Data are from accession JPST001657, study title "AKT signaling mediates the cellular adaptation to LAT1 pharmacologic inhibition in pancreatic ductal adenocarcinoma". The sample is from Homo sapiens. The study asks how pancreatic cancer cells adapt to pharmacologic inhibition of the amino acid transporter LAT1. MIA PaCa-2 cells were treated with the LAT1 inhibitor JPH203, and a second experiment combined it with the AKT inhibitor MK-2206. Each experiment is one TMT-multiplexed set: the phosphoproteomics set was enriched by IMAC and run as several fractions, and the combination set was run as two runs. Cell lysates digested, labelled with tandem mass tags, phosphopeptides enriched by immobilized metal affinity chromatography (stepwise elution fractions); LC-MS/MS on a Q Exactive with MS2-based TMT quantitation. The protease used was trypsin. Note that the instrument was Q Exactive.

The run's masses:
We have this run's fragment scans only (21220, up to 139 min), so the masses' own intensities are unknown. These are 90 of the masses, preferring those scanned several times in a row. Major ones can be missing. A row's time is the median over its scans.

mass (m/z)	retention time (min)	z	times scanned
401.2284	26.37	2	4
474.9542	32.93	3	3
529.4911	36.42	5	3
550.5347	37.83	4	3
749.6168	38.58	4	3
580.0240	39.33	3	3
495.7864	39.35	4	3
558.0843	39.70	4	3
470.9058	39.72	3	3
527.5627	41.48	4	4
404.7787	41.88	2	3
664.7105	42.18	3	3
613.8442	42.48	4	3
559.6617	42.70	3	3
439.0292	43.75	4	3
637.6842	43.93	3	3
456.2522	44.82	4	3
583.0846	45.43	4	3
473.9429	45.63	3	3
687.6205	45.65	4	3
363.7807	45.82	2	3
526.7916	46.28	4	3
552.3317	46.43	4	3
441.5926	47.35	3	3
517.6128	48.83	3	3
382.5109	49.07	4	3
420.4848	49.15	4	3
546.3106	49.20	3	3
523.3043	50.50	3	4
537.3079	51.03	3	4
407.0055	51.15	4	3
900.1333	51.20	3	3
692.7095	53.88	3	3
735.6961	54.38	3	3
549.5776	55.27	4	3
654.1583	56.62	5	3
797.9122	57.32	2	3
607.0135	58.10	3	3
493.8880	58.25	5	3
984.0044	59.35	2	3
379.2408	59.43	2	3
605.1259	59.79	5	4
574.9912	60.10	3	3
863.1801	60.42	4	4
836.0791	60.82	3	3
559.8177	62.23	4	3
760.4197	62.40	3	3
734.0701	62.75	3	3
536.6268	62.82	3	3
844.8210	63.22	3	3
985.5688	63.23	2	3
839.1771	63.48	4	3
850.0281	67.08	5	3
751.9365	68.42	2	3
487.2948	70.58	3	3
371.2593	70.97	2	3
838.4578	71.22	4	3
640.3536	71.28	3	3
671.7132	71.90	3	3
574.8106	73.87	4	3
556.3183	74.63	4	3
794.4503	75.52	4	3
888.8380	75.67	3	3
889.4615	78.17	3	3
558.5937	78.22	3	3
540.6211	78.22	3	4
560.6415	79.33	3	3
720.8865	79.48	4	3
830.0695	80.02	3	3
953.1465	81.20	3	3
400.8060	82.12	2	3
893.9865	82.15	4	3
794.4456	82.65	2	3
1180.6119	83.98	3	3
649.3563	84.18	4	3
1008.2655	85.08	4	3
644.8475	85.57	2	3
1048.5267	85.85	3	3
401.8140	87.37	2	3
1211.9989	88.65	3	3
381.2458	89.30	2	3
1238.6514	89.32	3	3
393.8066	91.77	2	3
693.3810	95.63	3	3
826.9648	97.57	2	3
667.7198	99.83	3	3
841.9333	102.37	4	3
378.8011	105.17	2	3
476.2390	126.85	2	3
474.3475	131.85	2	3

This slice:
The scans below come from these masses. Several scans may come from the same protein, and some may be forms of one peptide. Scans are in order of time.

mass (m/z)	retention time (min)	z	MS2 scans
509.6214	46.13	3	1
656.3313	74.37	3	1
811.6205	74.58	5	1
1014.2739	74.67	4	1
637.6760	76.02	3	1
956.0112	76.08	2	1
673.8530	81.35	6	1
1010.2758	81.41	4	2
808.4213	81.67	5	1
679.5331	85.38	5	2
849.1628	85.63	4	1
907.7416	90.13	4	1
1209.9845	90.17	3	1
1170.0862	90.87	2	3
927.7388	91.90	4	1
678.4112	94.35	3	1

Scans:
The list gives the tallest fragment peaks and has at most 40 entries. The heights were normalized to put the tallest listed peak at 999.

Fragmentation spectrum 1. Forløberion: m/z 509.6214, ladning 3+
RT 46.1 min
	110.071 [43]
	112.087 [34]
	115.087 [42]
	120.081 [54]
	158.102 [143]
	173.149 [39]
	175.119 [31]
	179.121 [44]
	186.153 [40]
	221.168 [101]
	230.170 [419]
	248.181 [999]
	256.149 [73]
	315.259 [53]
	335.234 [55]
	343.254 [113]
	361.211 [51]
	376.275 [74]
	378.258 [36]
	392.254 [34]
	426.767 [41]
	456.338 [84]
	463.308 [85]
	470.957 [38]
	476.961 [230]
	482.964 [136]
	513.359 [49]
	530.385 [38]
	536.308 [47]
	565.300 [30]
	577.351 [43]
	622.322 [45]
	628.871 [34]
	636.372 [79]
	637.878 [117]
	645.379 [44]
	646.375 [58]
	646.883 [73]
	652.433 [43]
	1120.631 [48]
Candidates, best first:
- [TMT6plex]-LLGRNS[Phospho]NSK[TMT6plex], near certain
Protein: Cold shock domain-containing protein E1 (CSDE1, O75534)
Assigned peaks:
m/z 112.09: immonium R-NH3
m/z 230.17: whole tag
m/z 315.26: a1
m/z 335.23: b4++
m/z 343.25: b1
m/z 376.28: y1
m/z 392.25: b5++
m/z 426.77: b6-H3PO4++
m/z 456.34: b2
m/z 463.31: y2
m/z 476.96: precursor-H3PO4+++
m/z 513.36: b3
m/z 577.35: y3
m/z 646.38: y4-H3PO4
m/z 652.43: b4-NH3

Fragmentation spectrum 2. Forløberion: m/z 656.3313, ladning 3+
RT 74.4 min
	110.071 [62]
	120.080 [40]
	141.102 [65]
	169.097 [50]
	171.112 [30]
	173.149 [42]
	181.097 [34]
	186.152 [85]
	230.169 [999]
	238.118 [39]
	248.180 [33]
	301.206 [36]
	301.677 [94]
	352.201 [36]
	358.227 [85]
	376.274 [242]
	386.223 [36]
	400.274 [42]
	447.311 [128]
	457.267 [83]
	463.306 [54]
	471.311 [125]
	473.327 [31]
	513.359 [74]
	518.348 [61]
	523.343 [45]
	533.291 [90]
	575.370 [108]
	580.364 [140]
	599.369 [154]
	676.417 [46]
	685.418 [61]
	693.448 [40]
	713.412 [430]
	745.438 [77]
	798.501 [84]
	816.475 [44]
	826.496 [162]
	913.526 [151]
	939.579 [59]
Candidates, best first:
- [TMT6plex]-AYS[Phospho]PTC[Carbamidomethyl]SPTLGFK[TMT6plex], likely
- [TMT6plex]-AYSPTC[Carbamidomethyl]S[Phospho]PTLGFK[TMT6plex], long shot
Localization is not certain.
Protein: Transcription factor Gibbin (AHDC1, Q5TGY3)
Assigned peaks (top candidate):
m/z 120.08: immonium F
m/z 230.17: whole tag
m/z 301.21: b1
m/z 376.27: y1
m/z 523.34: y2
m/z 533.29: b3-H3PO4
m/z 580.36: y3
m/z 676.42: y4-NH3
m/z 693.45: y4

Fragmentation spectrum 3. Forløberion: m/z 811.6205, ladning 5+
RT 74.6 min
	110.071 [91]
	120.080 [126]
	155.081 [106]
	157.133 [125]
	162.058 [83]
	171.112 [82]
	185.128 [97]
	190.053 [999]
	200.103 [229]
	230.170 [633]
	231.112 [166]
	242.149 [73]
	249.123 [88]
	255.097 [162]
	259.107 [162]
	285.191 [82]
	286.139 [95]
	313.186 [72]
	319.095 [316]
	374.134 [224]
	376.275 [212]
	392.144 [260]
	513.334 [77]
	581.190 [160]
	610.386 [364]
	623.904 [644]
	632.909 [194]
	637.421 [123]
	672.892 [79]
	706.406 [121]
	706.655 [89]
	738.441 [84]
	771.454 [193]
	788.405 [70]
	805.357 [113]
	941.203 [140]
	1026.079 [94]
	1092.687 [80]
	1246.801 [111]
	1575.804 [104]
Candidates, best first:
- [Acetyl]-M[Oxidation]EFDLGAALEPTSQK[TMT6plex]PGVGAGHGGDPK[TMT6plex]LS[Phospho]PHK[TMT6plex], very likely
Protein: Immortalization up-regulated protein (IMUP, Q9GZP8)
Assigned peaks:
m/z 110.07: immonium H
m/z 120.08: immonium F
m/z 155.08: PG internal
m/z 157.13: AL-CO internal
m/z 162.06: a1
m/z 171.11: LG internal
m/z 185.13: AL internal
m/z 190.05: b1
m/z 200.10: GAA internal
m/z 230.17: whole tag
m/z 242.15: LGA internal
m/z 255.10: b2-CH4SO
m/z 286.14: DLG internal
m/z 313.19: LGAA internal
m/z 319.10: b2
m/z 374.13: EFD-H2O internal
m/z 376.28: y1
m/z 392.14: EFD internal
m/z 513.33: y2
m/z 581.19: b4
m/z 610.39: y3
m/z 623.90: y7-H3PO4++
m/z 672.89: y7++
m/z 738.44: y10-H3PO4++
m/z 771.45: PTSQK[TMT6plex] internal
m/z 1026.08: y17-H3PO4++
m/z 1246.80: y7-H3PO4

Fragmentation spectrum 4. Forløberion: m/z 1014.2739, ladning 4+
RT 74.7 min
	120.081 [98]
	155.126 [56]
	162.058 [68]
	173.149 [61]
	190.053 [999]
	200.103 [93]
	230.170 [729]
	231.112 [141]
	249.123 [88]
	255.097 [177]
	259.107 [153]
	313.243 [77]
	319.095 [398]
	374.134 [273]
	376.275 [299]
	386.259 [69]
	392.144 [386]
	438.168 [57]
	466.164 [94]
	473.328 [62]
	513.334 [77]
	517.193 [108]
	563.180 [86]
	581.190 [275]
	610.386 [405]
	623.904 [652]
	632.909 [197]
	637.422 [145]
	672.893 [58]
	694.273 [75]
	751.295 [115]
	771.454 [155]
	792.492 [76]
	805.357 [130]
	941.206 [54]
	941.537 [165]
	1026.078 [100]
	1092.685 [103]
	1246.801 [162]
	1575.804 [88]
The same neutral mass as scan 3, in a different charge state and at about the same time. The peaks in common include scan 3's b1, b2, b4, y1, y2, y3 and y7++.
Candidates, best first:
- [Acetyl]-M[Oxidation]EFDLGAALEPTSQK[TMT6plex]PGVGAGHGGDPK[TMT6plex]LS[Phospho]PHK[TMT6plex], very likely
Protein: Immortalization up-regulated protein (IMUP, Q9GZP8)
Assigned peaks:
m/z 120.08: immonium F
m/z 162.06: a1
m/z 190.05: b1
m/z 200.10: GAA internal
m/z 230.17: whole tag
m/z 255.10: b2-CH4SO
m/z 319.10: b2
m/z 374.13: EFD-H2O internal
m/z 376.28: y1
m/z 392.14: EFD internal
m/z 438.17: a3
m/z 466.16: b3
m/z 513.33: y2
m/z 517.19: b4-CH4SO
m/z 563.18: b4-H2O
m/z 581.19: b4
m/z 610.39: y3
m/z 623.90: y7-H3PO4++
m/z 672.89: y7++
m/z 694.27: b5
m/z 751.30: b6
m/z 771.45: PTSQK[TMT6plex] internal
m/z 792.49: y5-H3PO4
m/z 1026.08: y17-H3PO4++
m/z 1246.80: y7-H3PO4

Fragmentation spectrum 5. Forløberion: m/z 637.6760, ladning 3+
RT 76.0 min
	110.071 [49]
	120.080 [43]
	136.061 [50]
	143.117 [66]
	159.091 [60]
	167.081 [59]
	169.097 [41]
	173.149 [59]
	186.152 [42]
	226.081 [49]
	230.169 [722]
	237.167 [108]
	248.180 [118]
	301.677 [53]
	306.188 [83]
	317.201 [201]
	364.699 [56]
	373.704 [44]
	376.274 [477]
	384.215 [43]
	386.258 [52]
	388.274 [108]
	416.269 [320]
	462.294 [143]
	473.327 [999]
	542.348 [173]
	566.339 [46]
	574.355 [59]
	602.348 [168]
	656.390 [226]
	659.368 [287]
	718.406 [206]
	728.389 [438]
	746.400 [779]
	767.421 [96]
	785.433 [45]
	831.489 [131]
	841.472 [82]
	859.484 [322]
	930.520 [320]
Candidates, best first:
- [TMT6plex]-SVWGSLAVQNS[Phospho]PK[TMT6plex], near certain
Protein: Negative elongation factor E (NELFE, P18615)
Assigned peaks:
m/z 159.09: immonium W
m/z 230.17: whole tag
m/z 237.17: y2++
m/z 317.20: b1
m/z 376.27: y1
m/z 388.27: a2
m/z 416.27: b2
m/z 473.33: y2
m/z 542.35: y3-H3PO4
m/z 574.36: a3
m/z 602.35: b3
m/z 656.39: y4-H3PO4
m/z 659.37: b4
m/z 718.41: a5
m/z 728.39: b5-H2O
m/z 746.40: b5
m/z 831.49: a6
m/z 841.47: b6-H2O
m/z 859.48: b6
m/z 930.52: b7

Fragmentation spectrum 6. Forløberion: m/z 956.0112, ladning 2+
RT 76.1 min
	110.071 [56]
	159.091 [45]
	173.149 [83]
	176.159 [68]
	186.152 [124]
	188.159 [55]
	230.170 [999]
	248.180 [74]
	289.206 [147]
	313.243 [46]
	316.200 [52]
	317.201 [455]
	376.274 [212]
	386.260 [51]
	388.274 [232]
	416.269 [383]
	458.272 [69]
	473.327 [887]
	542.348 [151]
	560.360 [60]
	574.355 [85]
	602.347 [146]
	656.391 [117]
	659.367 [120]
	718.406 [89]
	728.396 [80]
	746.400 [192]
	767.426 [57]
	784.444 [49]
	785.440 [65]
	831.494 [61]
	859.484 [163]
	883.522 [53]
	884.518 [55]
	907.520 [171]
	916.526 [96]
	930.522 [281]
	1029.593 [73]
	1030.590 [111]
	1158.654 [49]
The same neutral mass as scan 5, at another charge and at about the same time. Shared peaks include that scan's b2, b3, b4, b5, b6, b7, y1 and y2.
Candidates, best first:
- [TMT6plex]-SVWGSLAVQNS[Phospho]PK[TMT6plex], near certain
Protein: Negative elongation factor E (NELFE, P18615)
Assigned peaks:
m/z 159.09: immonium W
m/z 230.17: whole tag
m/z 289.21: a1
m/z 317.20: b1
m/z 376.27: y1
m/z 388.27: a2
m/z 416.27: b2
m/z 473.33: y2
m/z 542.35: y3-H3PO4
m/z 574.36: a3
m/z 602.35: b3
m/z 656.39: y4-H3PO4
m/z 659.37: b4
m/z 718.41: a5
m/z 728.40: b5-H2O
m/z 746.40: b5
m/z 784.44: y5-H3PO4
m/z 831.49: a6
m/z 859.48: b6
m/z 883.52: y6-H3PO4
m/z 884.52: y6-H3PO4 isotope
m/z 930.52: b7
m/z 1029.59: b8

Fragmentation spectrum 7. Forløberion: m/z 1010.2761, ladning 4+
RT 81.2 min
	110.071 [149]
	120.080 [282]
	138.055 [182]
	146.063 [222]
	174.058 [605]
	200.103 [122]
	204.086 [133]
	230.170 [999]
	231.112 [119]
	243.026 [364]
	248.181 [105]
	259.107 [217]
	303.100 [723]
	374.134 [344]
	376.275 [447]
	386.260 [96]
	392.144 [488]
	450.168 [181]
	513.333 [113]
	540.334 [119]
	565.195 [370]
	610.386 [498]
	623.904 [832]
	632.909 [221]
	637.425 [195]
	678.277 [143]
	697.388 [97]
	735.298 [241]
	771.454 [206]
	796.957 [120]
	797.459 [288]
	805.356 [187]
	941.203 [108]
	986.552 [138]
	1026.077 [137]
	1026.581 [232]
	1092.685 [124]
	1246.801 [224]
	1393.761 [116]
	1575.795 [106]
Compared with scan 3, this peptide measures about 15.99 Da lighter. The peaks in common include that scan's y1, y2 and y3. Shifted by that mass: that scan's b1 to 174.06, b2 to 303.10, b4 to 565.20.
Candidates, best first:
- [Acetyl]-MEFDLGAALEPTSQK[TMT6plex]PGVGAGHGGDPK[TMT6plex]LS[Phospho]PHK[TMT6plex], very likely
Protein: Immortalization up-regulated protein (IMUP, Q9GZP8)
Assigned peaks:
m/z 110.07: immonium H
m/z 120.08: immonium F
m/z 146.06: a1
m/z 174.06: b1
m/z 200.10: GAA internal
m/z 230.17: whole tag
m/z 303.10: b2
m/z 374.13: EFD-H2O internal
m/z 376.28: y1
m/z 392.14: EFD internal
m/z 450.17: b3
m/z 513.33: y2
m/z 565.20: b4
m/z 610.39: y3
m/z 623.90: y7-H3PO4++
m/z 678.28: b5
m/z 735.30: b6
m/z 771.45: PTSQK[TMT6plex] internal
m/z 1026.08: y17-H3PO4++
m/z 1026.58: y17-H3PO4++ isotope
m/z 1246.80: y7-H3PO4

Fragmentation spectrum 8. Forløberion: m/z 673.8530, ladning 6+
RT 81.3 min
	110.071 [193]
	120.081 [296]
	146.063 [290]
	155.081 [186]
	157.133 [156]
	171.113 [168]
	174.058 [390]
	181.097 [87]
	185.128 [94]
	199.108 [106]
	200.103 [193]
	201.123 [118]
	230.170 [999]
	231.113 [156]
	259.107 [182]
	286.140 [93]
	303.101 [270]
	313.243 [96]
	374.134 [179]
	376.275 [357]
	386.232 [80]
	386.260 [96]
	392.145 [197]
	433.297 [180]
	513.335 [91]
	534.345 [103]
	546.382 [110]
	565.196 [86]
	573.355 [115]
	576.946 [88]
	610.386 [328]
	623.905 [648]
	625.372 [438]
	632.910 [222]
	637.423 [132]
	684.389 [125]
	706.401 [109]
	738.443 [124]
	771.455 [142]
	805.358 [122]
Same neutral mass as scan 7, at another charge and at about the same time. Recurring here: scan 7's b1, b2, b4, y1, y2 and y3.
Candidates, best first:
- [Acetyl]-MEFDLGAALEPTSQK[TMT6plex]PGVGAGHGGDPK[TMT6plex]LS[Phospho]PHK[TMT6plex], very likely
Protein: Immortalization up-regulated protein (IMUP, Q9GZP8)
Assigned peaks:
m/z 110.07: immonium H
m/z 120.08: immonium F
m/z 146.06: a1
m/z 174.06: b1
m/z 200.10: GAA internal
m/z 230.17: whole tag
m/z 286.14: DLG internal
m/z 303.10: b2
m/z 374.13: EFD-H2O internal
m/z 376.28: y1
m/z 392.15: EFD internal
m/z 513.34: y2
m/z 565.20: b4
m/z 573.36: SQK[TMT6plex] internal
m/z 610.39: y3
m/z 623.91: y7-H3PO4++
m/z 738.44: y10-H3PO4++
m/z 771.46: PTSQK[TMT6plex] internal

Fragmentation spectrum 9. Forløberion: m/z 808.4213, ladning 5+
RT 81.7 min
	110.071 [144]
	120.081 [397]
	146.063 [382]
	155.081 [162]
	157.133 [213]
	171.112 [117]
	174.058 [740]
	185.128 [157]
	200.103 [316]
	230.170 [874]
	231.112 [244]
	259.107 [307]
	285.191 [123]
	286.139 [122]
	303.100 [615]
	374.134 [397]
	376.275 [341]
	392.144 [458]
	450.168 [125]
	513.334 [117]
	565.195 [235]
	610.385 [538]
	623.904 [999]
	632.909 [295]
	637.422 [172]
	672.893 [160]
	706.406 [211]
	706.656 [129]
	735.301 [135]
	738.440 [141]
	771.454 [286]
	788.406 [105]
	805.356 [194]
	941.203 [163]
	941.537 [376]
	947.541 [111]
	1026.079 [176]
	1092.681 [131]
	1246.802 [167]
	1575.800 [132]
Same neutral mass as scan 8, at another charge and at about the same time. Recurring here: that scan's b1, b2, b4, y1, y2 and y3.
Candidates, best first:
- [Acetyl]-MEFDLGAALEPTSQK[TMT6plex]PGVGAGHGGDPK[TMT6plex]LS[Phospho]PHK[TMT6plex], very likely
Protein: Immortalization up-regulated protein (IMUP, Q9GZP8)
Assigned peaks:
m/z 110.07: immonium H
m/z 120.08: immonium F
m/z 146.06: a1
m/z 155.08: PG internal
m/z 157.13: AL-CO internal
m/z 171.11: LG internal
m/z 174.06: b1
m/z 185.13: AL internal
m/z 200.10: GAA internal
m/z 230.17: whole tag
m/z 286.14: DLG internal
m/z 303.10: b2
m/z 374.13: EFD-H2O internal
m/z 376.28: y1
m/z 392.14: EFD internal
m/z 450.17: b3
m/z 513.33: y2
m/z 565.20: b4
m/z 610.39: y3
m/z 623.90: y7-H3PO4++
m/z 672.89: y7++
m/z 735.30: b6
m/z 738.44: y10-H3PO4++
m/z 771.45: PTSQK[TMT6plex] internal
m/z 1026.08: y17-H3PO4++
m/z 1246.80: y7-H3PO4

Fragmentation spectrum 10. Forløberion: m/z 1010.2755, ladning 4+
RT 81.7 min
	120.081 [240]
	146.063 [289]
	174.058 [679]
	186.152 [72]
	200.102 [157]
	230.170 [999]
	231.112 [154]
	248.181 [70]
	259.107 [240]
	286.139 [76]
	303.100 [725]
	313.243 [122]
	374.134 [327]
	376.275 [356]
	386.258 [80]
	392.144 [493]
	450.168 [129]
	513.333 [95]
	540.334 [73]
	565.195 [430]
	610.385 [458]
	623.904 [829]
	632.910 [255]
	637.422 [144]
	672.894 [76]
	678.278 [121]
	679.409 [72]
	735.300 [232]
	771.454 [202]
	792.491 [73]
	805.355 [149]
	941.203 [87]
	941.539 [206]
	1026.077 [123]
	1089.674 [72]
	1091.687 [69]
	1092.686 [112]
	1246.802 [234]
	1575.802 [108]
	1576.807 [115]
Same neutral mass as scan 8, in a different charge state and at about the same time. Recurring here: scan 8's b1, b2, b4, y1, y2 and y3.
Candidates, best first:
- [Acetyl]-MEFDLGAALEPTSQK[TMT6plex]PGVGAGHGGDPK[TMT6plex]LS[Phospho]PHK[TMT6plex], very likely
Protein: Immortalization up-regulated protein (IMUP, Q9GZP8)
Assigned peaks:
m/z 120.08: immonium F
m/z 146.06: a1
m/z 174.06: b1
m/z 200.10: GAA internal
m/z 230.17: whole tag
m/z 286.14: DLG internal
m/z 303.10: b2
m/z 374.13: EFD-H2O internal
m/z 376.28: y1
m/z 392.14: EFD internal
m/z 450.17: b3
m/z 513.33: y2
m/z 565.20: b4
m/z 610.39: y3
m/z 623.90: y7-H3PO4++
m/z 672.89: y7++
m/z 678.28: b5
m/z 679.41: y4-H3PO4
m/z 735.30: b6
m/z 771.45: PTSQK[TMT6plex] internal
m/z 792.49: y5-H3PO4
m/z 1026.08: y17-H3PO4++
m/z 1246.80: y7-H3PO4

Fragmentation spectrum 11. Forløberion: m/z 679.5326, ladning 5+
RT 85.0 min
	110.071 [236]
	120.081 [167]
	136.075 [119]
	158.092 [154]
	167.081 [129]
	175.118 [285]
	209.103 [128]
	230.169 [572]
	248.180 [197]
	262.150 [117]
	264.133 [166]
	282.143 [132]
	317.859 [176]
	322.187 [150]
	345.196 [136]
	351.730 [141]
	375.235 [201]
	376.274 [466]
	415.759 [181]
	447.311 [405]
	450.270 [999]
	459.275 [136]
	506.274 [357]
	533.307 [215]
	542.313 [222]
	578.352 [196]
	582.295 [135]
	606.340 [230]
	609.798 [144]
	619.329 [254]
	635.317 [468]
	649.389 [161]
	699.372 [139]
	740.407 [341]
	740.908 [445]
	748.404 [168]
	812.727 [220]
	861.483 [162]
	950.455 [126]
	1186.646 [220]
Candidates, best first:
- [TMT6plex]-DK[TMT6plex]QSPS[Phospho]QAN[Deamidated]GC[Carbamidomethyl]SDHRPIDILEMLSR, toss-up
- [TMT6plex]-DK[TMT6plex]QS[Phospho]PSQANGC[Carbamidomethyl]SDHRPIDILEMLSR at M+1, long shot
- [TMT6plex]-DK[TMT6plex]QSPS[Phospho]QANGC[Carbamidomethyl]SDHRPIDILEMLSR at M+1, long shot
Protein: mRNA-decapping enzyme 1A (DCP1A, Q9NPI6)
Assigned peaks (top candidate):
m/z 110.07: immonium H
m/z 158.09: y1-NH3
m/z 175.12: y1
m/z 230.17: whole tag
m/z 262.15: y2
m/z 345.20: b1
m/z 351.73: b2++
m/z 375.24: y3
m/z 415.76: b3++
m/z 450.27: b4-H2O++
m/z 459.28: b4++
m/z 506.27: y4
m/z 542.31: b6-H3PO4++
m/z 582.30: b6-H2O++
m/z 606.34: b7-H3PO4++
m/z 635.32: y5
m/z 699.37: b9-H3PO4++
m/z 740.41: y12++
m/z 740.91: y12++ isotope
m/z 748.40: y6
m/z 861.48: y7
m/z 1186.65: y10

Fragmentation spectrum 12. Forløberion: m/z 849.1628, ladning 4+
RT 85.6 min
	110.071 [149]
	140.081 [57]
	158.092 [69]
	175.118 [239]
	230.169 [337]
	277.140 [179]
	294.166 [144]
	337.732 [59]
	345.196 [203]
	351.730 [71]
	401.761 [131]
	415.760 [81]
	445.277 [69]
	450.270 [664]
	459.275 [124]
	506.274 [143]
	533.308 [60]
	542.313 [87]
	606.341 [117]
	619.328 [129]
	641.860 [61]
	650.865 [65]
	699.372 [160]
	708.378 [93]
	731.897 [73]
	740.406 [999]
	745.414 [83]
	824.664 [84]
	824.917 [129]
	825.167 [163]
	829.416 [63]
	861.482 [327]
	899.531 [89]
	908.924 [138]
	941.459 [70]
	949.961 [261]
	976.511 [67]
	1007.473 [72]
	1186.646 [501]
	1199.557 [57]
Candidates, best first:
- [TMT6plex]-DK[TMT6plex]QS[Phospho]PSQANGC[Carbamidomethyl]SDHRPIDILEMLSR at M+1, likely
- [TMT6plex]-DK[TMT6plex]QSPS[Phospho]QANGC[Carbamidomethyl]SDHRPIDILEMLSR at M+1, long shot
- [TMT6plex]-DK[TMT6plex]QSPSQAN[Deamidated]GC[Carbamidomethyl]S[Phospho]DHRPIDILEMLSR, long shot
Protein: mRNA-decapping enzyme 1A (DCP1A, Q9NPI6)
Assigned peaks (top candidate):
m/z 110.07: immonium H
m/z 158.09: y1-NH3
m/z 175.12: y1
m/z 230.17: whole tag
m/z 294.17: HR internal
m/z 345.20: b1
m/z 351.73: b2++
m/z 415.76: b3++
m/z 450.27: b4-H3PO4++
m/z 506.27: y4
m/z 542.31: b6-H3PO4++
m/z 606.34: b7-H3PO4++
m/z 641.86: b8-H3PO4++
m/z 731.90: y12-NH3++
m/z 740.41: y12++
m/z 861.48: y7
m/z 899.53: b4-H3PO4
m/z 949.96: y16++
m/z 976.51: y8
m/z 1186.65: y10

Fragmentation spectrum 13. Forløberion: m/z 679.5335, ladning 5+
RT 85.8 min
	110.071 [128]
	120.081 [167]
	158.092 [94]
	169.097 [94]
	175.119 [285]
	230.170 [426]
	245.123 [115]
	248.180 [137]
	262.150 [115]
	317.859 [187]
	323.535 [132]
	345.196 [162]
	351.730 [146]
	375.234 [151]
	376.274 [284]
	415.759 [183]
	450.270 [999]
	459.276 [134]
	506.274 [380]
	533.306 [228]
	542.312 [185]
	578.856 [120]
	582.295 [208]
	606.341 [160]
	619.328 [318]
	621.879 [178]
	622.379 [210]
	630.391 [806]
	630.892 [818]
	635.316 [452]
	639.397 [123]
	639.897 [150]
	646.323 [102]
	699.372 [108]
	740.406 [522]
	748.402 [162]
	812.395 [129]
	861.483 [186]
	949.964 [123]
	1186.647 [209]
Candidates, best first:
- [TMT6plex]-DK[TMT6plex]QSPS[Phospho]QAN[Deamidated]GC[Carbamidomethyl]SDHRPIDILEMLSR, likely
- [TMT6plex]-DK[TMT6plex]QS[Phospho]PSQANGC[Carbamidomethyl]SDHRPIDILEMLSR at M+1, long shot
- [TMT6plex]-DK[TMT6plex]QSPS[Phospho]QANGC[Carbamidomethyl]SDHRPIDILEMLSR at M+1, long shot
Protein: mRNA-decapping enzyme 1A (DCP1A, Q9NPI6)
Assigned peaks (top candidate):
m/z 110.07: immonium H
m/z 158.09: y1-NH3
m/z 175.12: y1
m/z 230.17: whole tag
m/z 245.12: y2-NH3
m/z 262.15: y2
m/z 345.20: b1
m/z 351.73: b2++
m/z 375.23: y3
m/z 415.76: b3++
m/z 450.27: b4-H2O++
m/z 459.28: b4++
m/z 506.27: y4
m/z 542.31: b6-H3PO4++
m/z 582.30: b6-H2O++
m/z 606.34: b7-H3PO4++
m/z 635.32: y5
m/z 646.32: b7-H2O++
m/z 699.37: b9-H3PO4++
m/z 740.41: y12++
m/z 748.40: y6
m/z 861.48: y7
m/z 949.96: y16++
m/z 1186.65: y10

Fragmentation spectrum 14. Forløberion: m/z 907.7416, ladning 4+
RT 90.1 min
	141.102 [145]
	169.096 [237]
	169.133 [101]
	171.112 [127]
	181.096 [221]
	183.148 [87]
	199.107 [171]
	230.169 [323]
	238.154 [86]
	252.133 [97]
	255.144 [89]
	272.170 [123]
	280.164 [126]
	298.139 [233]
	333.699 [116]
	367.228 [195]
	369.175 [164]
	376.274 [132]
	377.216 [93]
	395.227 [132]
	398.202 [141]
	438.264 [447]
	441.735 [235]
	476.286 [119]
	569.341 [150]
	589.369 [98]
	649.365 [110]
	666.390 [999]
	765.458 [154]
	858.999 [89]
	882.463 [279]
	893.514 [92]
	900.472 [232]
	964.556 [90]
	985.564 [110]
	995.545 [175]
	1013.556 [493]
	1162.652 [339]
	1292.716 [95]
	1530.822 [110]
Candidates, best first:
- [TMT6plex]-HAPTYTIPLS[Phospho]PVLSPTLPAEAPTAQVPPSLPR, toss-up
- [TMT6plex]-HAPTYTIPLSPVLS[Phospho]PTLPAEAPTAQVPPSLPR, long shot
Localization is not certain.
Protein: mRNA-decapping enzyme 1A (DCP1A, Q9NPI6)
Assigned peaks (top candidate):
m/z 141.10: AP-CO internal
m/z 169.10: AP internal
m/z 171.11: PT-CO internal
m/z 181.10: PT-H2O internal
m/z 199.11: PT internal
m/z 230.17: whole tag
m/z 255.14: y2-NH3
m/z 272.17: y2
m/z 298.14: PAE internal
m/z 333.70: y6++
m/z 367.23: b1
m/z 369.18: PAEA internal
m/z 395.23: PPSL internal
m/z 398.20: PTAQ internal
m/z 438.26: b2
m/z 441.74: b6-H2O++
m/z 569.34: y5
m/z 649.37: y6-NH3
m/z 666.39: y6
m/z 765.46: y7
m/z 882.46: b6-H2O
m/z 893.51: y8
m/z 900.47: b6
m/z 964.56: y9
m/z 985.56: a7
m/z 995.55: b7-H2O
m/z 1013.56: b7
m/z 1162.65: y11
m/z 1292.72: b10-H3PO4
m/z 1530.82: y15

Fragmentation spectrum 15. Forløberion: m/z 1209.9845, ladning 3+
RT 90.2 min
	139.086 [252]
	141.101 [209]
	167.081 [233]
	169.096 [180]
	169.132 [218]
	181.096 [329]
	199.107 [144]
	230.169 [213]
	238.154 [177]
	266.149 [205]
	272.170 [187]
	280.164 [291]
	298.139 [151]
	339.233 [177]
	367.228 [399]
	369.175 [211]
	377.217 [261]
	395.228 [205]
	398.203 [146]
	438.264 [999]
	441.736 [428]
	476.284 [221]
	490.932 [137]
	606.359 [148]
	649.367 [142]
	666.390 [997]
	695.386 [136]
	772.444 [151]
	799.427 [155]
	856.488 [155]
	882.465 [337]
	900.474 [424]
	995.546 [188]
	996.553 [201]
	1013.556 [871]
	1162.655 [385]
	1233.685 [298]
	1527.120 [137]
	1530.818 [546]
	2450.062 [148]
Candidates, best first:
- [TMT6plex]-HAPTYTIPLS[Phospho]PVLSPTLPAEAPTAQVPPSLPR, very likely
Protein: mRNA-decapping enzyme 1A (DCP1A, Q9NPI6)
Assigned peaks:
m/z 141.10: AP-CO internal
m/z 169.10: AP internal
m/z 181.10: PT-H2O internal
m/z 199.11: PT internal
m/z 230.17: whole tag
m/z 272.17: y2
m/z 298.14: PAE internal
m/z 339.23: a1
m/z 367.23: b1
m/z 369.18: PAEA internal
m/z 395.23: PPSL internal
m/z 398.20: PTAQ internal
m/z 438.26: b2
m/z 441.74: b6-H2O++
m/z 649.37: y6-NH3
m/z 666.39: y6
m/z 695.39: b11-H3PO4++
m/z 799.43: b5
m/z 882.47: b6-H2O
m/z 900.47: b6
m/z 995.55: b7-H2O
m/z 996.55: b7-H2O isotope
m/z 1013.56: b7
m/z 1162.66: y11
m/z 1233.69: y12
m/z 1530.82: y15

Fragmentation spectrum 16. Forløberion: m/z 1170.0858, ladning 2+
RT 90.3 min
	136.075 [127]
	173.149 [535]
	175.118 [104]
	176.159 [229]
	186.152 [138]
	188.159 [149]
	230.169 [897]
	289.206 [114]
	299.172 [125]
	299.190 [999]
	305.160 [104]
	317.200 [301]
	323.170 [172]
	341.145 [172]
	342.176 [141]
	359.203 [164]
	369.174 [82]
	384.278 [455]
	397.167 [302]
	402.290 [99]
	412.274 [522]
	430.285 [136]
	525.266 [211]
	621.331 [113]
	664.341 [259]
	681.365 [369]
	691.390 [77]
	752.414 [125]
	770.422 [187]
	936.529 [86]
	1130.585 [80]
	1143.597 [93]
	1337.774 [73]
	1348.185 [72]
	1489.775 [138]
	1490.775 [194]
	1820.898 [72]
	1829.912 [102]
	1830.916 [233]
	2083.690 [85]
Candidates, best first:
- [TMT6plex]-S[Phospho]LPAGDALYLSFNPPQPSR, very likely
Protein: Rho guanine nucleotide exchange factor 2 (ARHGEF2, Q92974)
Assigned peaks:
m/z 136.08: immonium Y
m/z 175.12: y1
m/z 230.17: whole tag
m/z 323.17: PPQ internal
m/z 341.15: PAGD internal
m/z 342.18: y3-NH3
m/z 359.20: y3
m/z 369.17: a1
m/z 397.17: b1
m/z 412.27: b2-H3PO4
m/z 525.27: PAGDAL internal
m/z 664.34: y6-NH3
m/z 681.37: y6
m/z 752.41: b6-H3PO4
m/z 936.53: b8-H3PO4
m/z 1489.78: y13
m/z 1490.78: y13 isotope
m/z 1829.91: y17

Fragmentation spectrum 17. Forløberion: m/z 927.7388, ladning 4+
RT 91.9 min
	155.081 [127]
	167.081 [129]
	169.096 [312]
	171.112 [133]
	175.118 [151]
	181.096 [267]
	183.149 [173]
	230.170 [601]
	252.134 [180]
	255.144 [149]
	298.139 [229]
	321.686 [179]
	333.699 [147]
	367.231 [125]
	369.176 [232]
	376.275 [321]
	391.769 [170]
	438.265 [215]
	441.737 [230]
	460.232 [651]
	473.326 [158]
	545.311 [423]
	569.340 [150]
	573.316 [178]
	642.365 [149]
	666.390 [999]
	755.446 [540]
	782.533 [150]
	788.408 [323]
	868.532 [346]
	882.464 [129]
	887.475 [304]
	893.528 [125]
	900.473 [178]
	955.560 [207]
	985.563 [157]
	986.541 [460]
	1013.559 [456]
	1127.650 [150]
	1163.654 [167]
Compared with scan 15, the neutral mass is about 79.99 Da heavier. The peaks in common include that scan's b1, b2, b6, b7 and y6.
Candidates, best first:
- [TMT6plex]-HAPTYTIPLS[Phospho]PVLS[Phospho]PTLPAEAPTAQVPPSLPR, toss-up
- [TMT6plex]-HAPTYTIPLS[Phospho]PVLSPTLPAEAPT[Phospho]AQVPPSLPR, long shot
- [TMT6plex]-HAPTYTIPLS[Phospho]PVLSPT[Phospho]LPAEAPTAQVPPSLPR, long shot
Localization is not certain.
Protein: mRNA-decapping enzyme 1A (DCP1A, Q9NPI6), if the peptide is right
Assigned peaks (top candidate):
m/z 175.12: y1
m/z 230.17: whole tag
m/z 255.14: y2-NH3
m/z 298.14: PAE internal
m/z 333.70: y6++
m/z 367.23: b1
m/z 369.18: PAEA internal
m/z 438.27: b2
m/z 441.74: b6-H2O++
m/z 569.34: y5
m/z 573.32: y11-NH3++
m/z 666.39: y6
m/z 882.46: b6-H2O
m/z 893.53: y8
m/z 900.47: b6
m/z 985.56: a7
m/z 1013.56: b7

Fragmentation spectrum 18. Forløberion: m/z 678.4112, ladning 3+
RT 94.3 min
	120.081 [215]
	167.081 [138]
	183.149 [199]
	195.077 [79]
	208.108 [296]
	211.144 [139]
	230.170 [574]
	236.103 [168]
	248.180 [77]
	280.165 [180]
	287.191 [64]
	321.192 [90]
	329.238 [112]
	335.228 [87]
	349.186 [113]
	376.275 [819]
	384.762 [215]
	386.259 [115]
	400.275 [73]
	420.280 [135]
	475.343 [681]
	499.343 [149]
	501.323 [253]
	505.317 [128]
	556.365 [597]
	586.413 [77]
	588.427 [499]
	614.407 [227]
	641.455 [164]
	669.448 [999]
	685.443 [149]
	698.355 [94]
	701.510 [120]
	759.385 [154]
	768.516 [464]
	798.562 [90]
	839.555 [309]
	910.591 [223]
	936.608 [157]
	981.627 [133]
Candidates, best first:
- [TMT6plex]-VGIGLVAAASS[Phospho]PLLVK[TMT6plex], very likely
- [TMT6plex]-VGIGLVAAAS[Phospho]SPLLVK[TMT6plex], long shot
Localization is not certain.
Protein: Ski-like protein (SKIL, P12757)
Assigned peaks (top candidate):
m/z 183.15: PL-CO internal
m/z 211.14: PL internal
m/z 230.17: whole tag
m/z 329.24: b1
m/z 376.28: y1
m/z 386.26: b2
m/z 475.34: y2
m/z 499.34: b3
m/z 556.37: b4
m/z 588.43: y3
m/z 641.46: a5
m/z 669.45: b5
m/z 701.51: y4
m/z 768.52: b6
m/z 798.56: y5
m/z 839.56: b7
m/z 910.59: b8
m/z 981.63: b9

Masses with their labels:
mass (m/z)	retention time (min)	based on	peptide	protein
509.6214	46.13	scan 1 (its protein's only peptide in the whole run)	[TMT6plex]-LLGRNS[Phospho]NSK[TMT6plex]	CSDE1 (rests on one peptide)
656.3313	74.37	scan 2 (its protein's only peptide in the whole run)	[TMT6plex]-AYS[Phospho]PTC[Carbamidomethyl]SPTLGFK[TMT6plex] (site uncertain)	AHDC1 (rests on one peptide)
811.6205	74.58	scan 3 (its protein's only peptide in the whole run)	[Acetyl]-M[Oxidation]EFDLGAALEPTSQK[TMT6plex]PGVGAGHGGDPK[TMT6plex]LS[Phospho]PHK[TMT6plex]	IMUP (rests on one peptide)
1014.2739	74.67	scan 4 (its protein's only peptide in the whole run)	[Acetyl]-M[Oxidation]EFDLGAALEPTSQK[TMT6plex]PGVGAGHGGDPK[TMT6plex]LS[Phospho]PHK[TMT6plex]	IMUP (rests on one peptide)
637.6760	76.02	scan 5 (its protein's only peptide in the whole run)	[TMT6plex]-SVWGSLAVQNS[Phospho]PK[TMT6plex]	NELFE (rests on one peptide)
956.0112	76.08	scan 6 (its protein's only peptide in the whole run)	[TMT6plex]-SVWGSLAVQNS[Phospho]PK[TMT6plex]	NELFE (rests on one peptide)
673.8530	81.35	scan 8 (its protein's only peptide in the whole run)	[Acetyl]-MEFDLGAALEPTSQK[TMT6plex]PGVGAGHGGDPK[TMT6plex]LS[Phospho]PHK[TMT6plex]	IMUP (rests on one peptide)
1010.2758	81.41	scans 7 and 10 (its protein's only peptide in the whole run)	[Acetyl]-MEFDLGAALEPTSQK[TMT6plex]PGVGAGHGGDPK[TMT6plex]LS[Phospho]PHK[TMT6plex]	IMUP (rests on one peptide)
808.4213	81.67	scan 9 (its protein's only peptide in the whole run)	[Acetyl]-MEFDLGAALEPTSQK[TMT6plex]PGVGAGHGGDPK[TMT6plex]LS[Phospho]PHK[TMT6plex]	IMUP (rests on one peptide)
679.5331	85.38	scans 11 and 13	[TMT6plex]-DK[TMT6plex]QSPS[Phospho]QAN[Deamidated]GC[Carbamidomethyl]SDHRPIDILEMLSR (modification uncertain)	DCP1A
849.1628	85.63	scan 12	[TMT6plex]-DK[TMT6plex]QS[Phospho]PSQANGC[Carbamidomethyl]SDHRPIDILEMLSR at M+1 (modification uncertain)	DCP1A
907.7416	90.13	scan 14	[TMT6plex]-HAPTYTIPLS[Phospho]PVLSPTLPAEAPTAQVPPSLPR (site uncertain)	DCP1A
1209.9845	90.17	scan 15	[TMT6plex]-HAPTYTIPLS[Phospho]PVLSPTLPAEAPTAQVPPSLPR	DCP1A
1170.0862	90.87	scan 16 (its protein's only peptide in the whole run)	[TMT6plex]-S[Phospho]LPAGDALYLSFNPPQPSR	ARHGEF2 (rests on one peptide)
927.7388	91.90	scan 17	[TMT6plex]-HAPTYTIPLS[Phospho]PVLS[Phospho]PTLPAEAPTAQVPPSLPR (uncertain)	DCP1A, if the peptide is right
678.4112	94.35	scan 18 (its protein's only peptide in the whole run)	[TMT6plex]-VGIGLVAAASS[Phospho]PLLVK[TMT6plex] (site uncertain)	SKIL (rests on one peptide)

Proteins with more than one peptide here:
- Scans 11, 12, 13, 14 and 15: 2 peptides of mRNA-decapping enzyme 1A (DCP1A, Q9NPI6). These scans cover residues 139-163 and 306-337 of its 582 residues. Scan 17 may belong here too.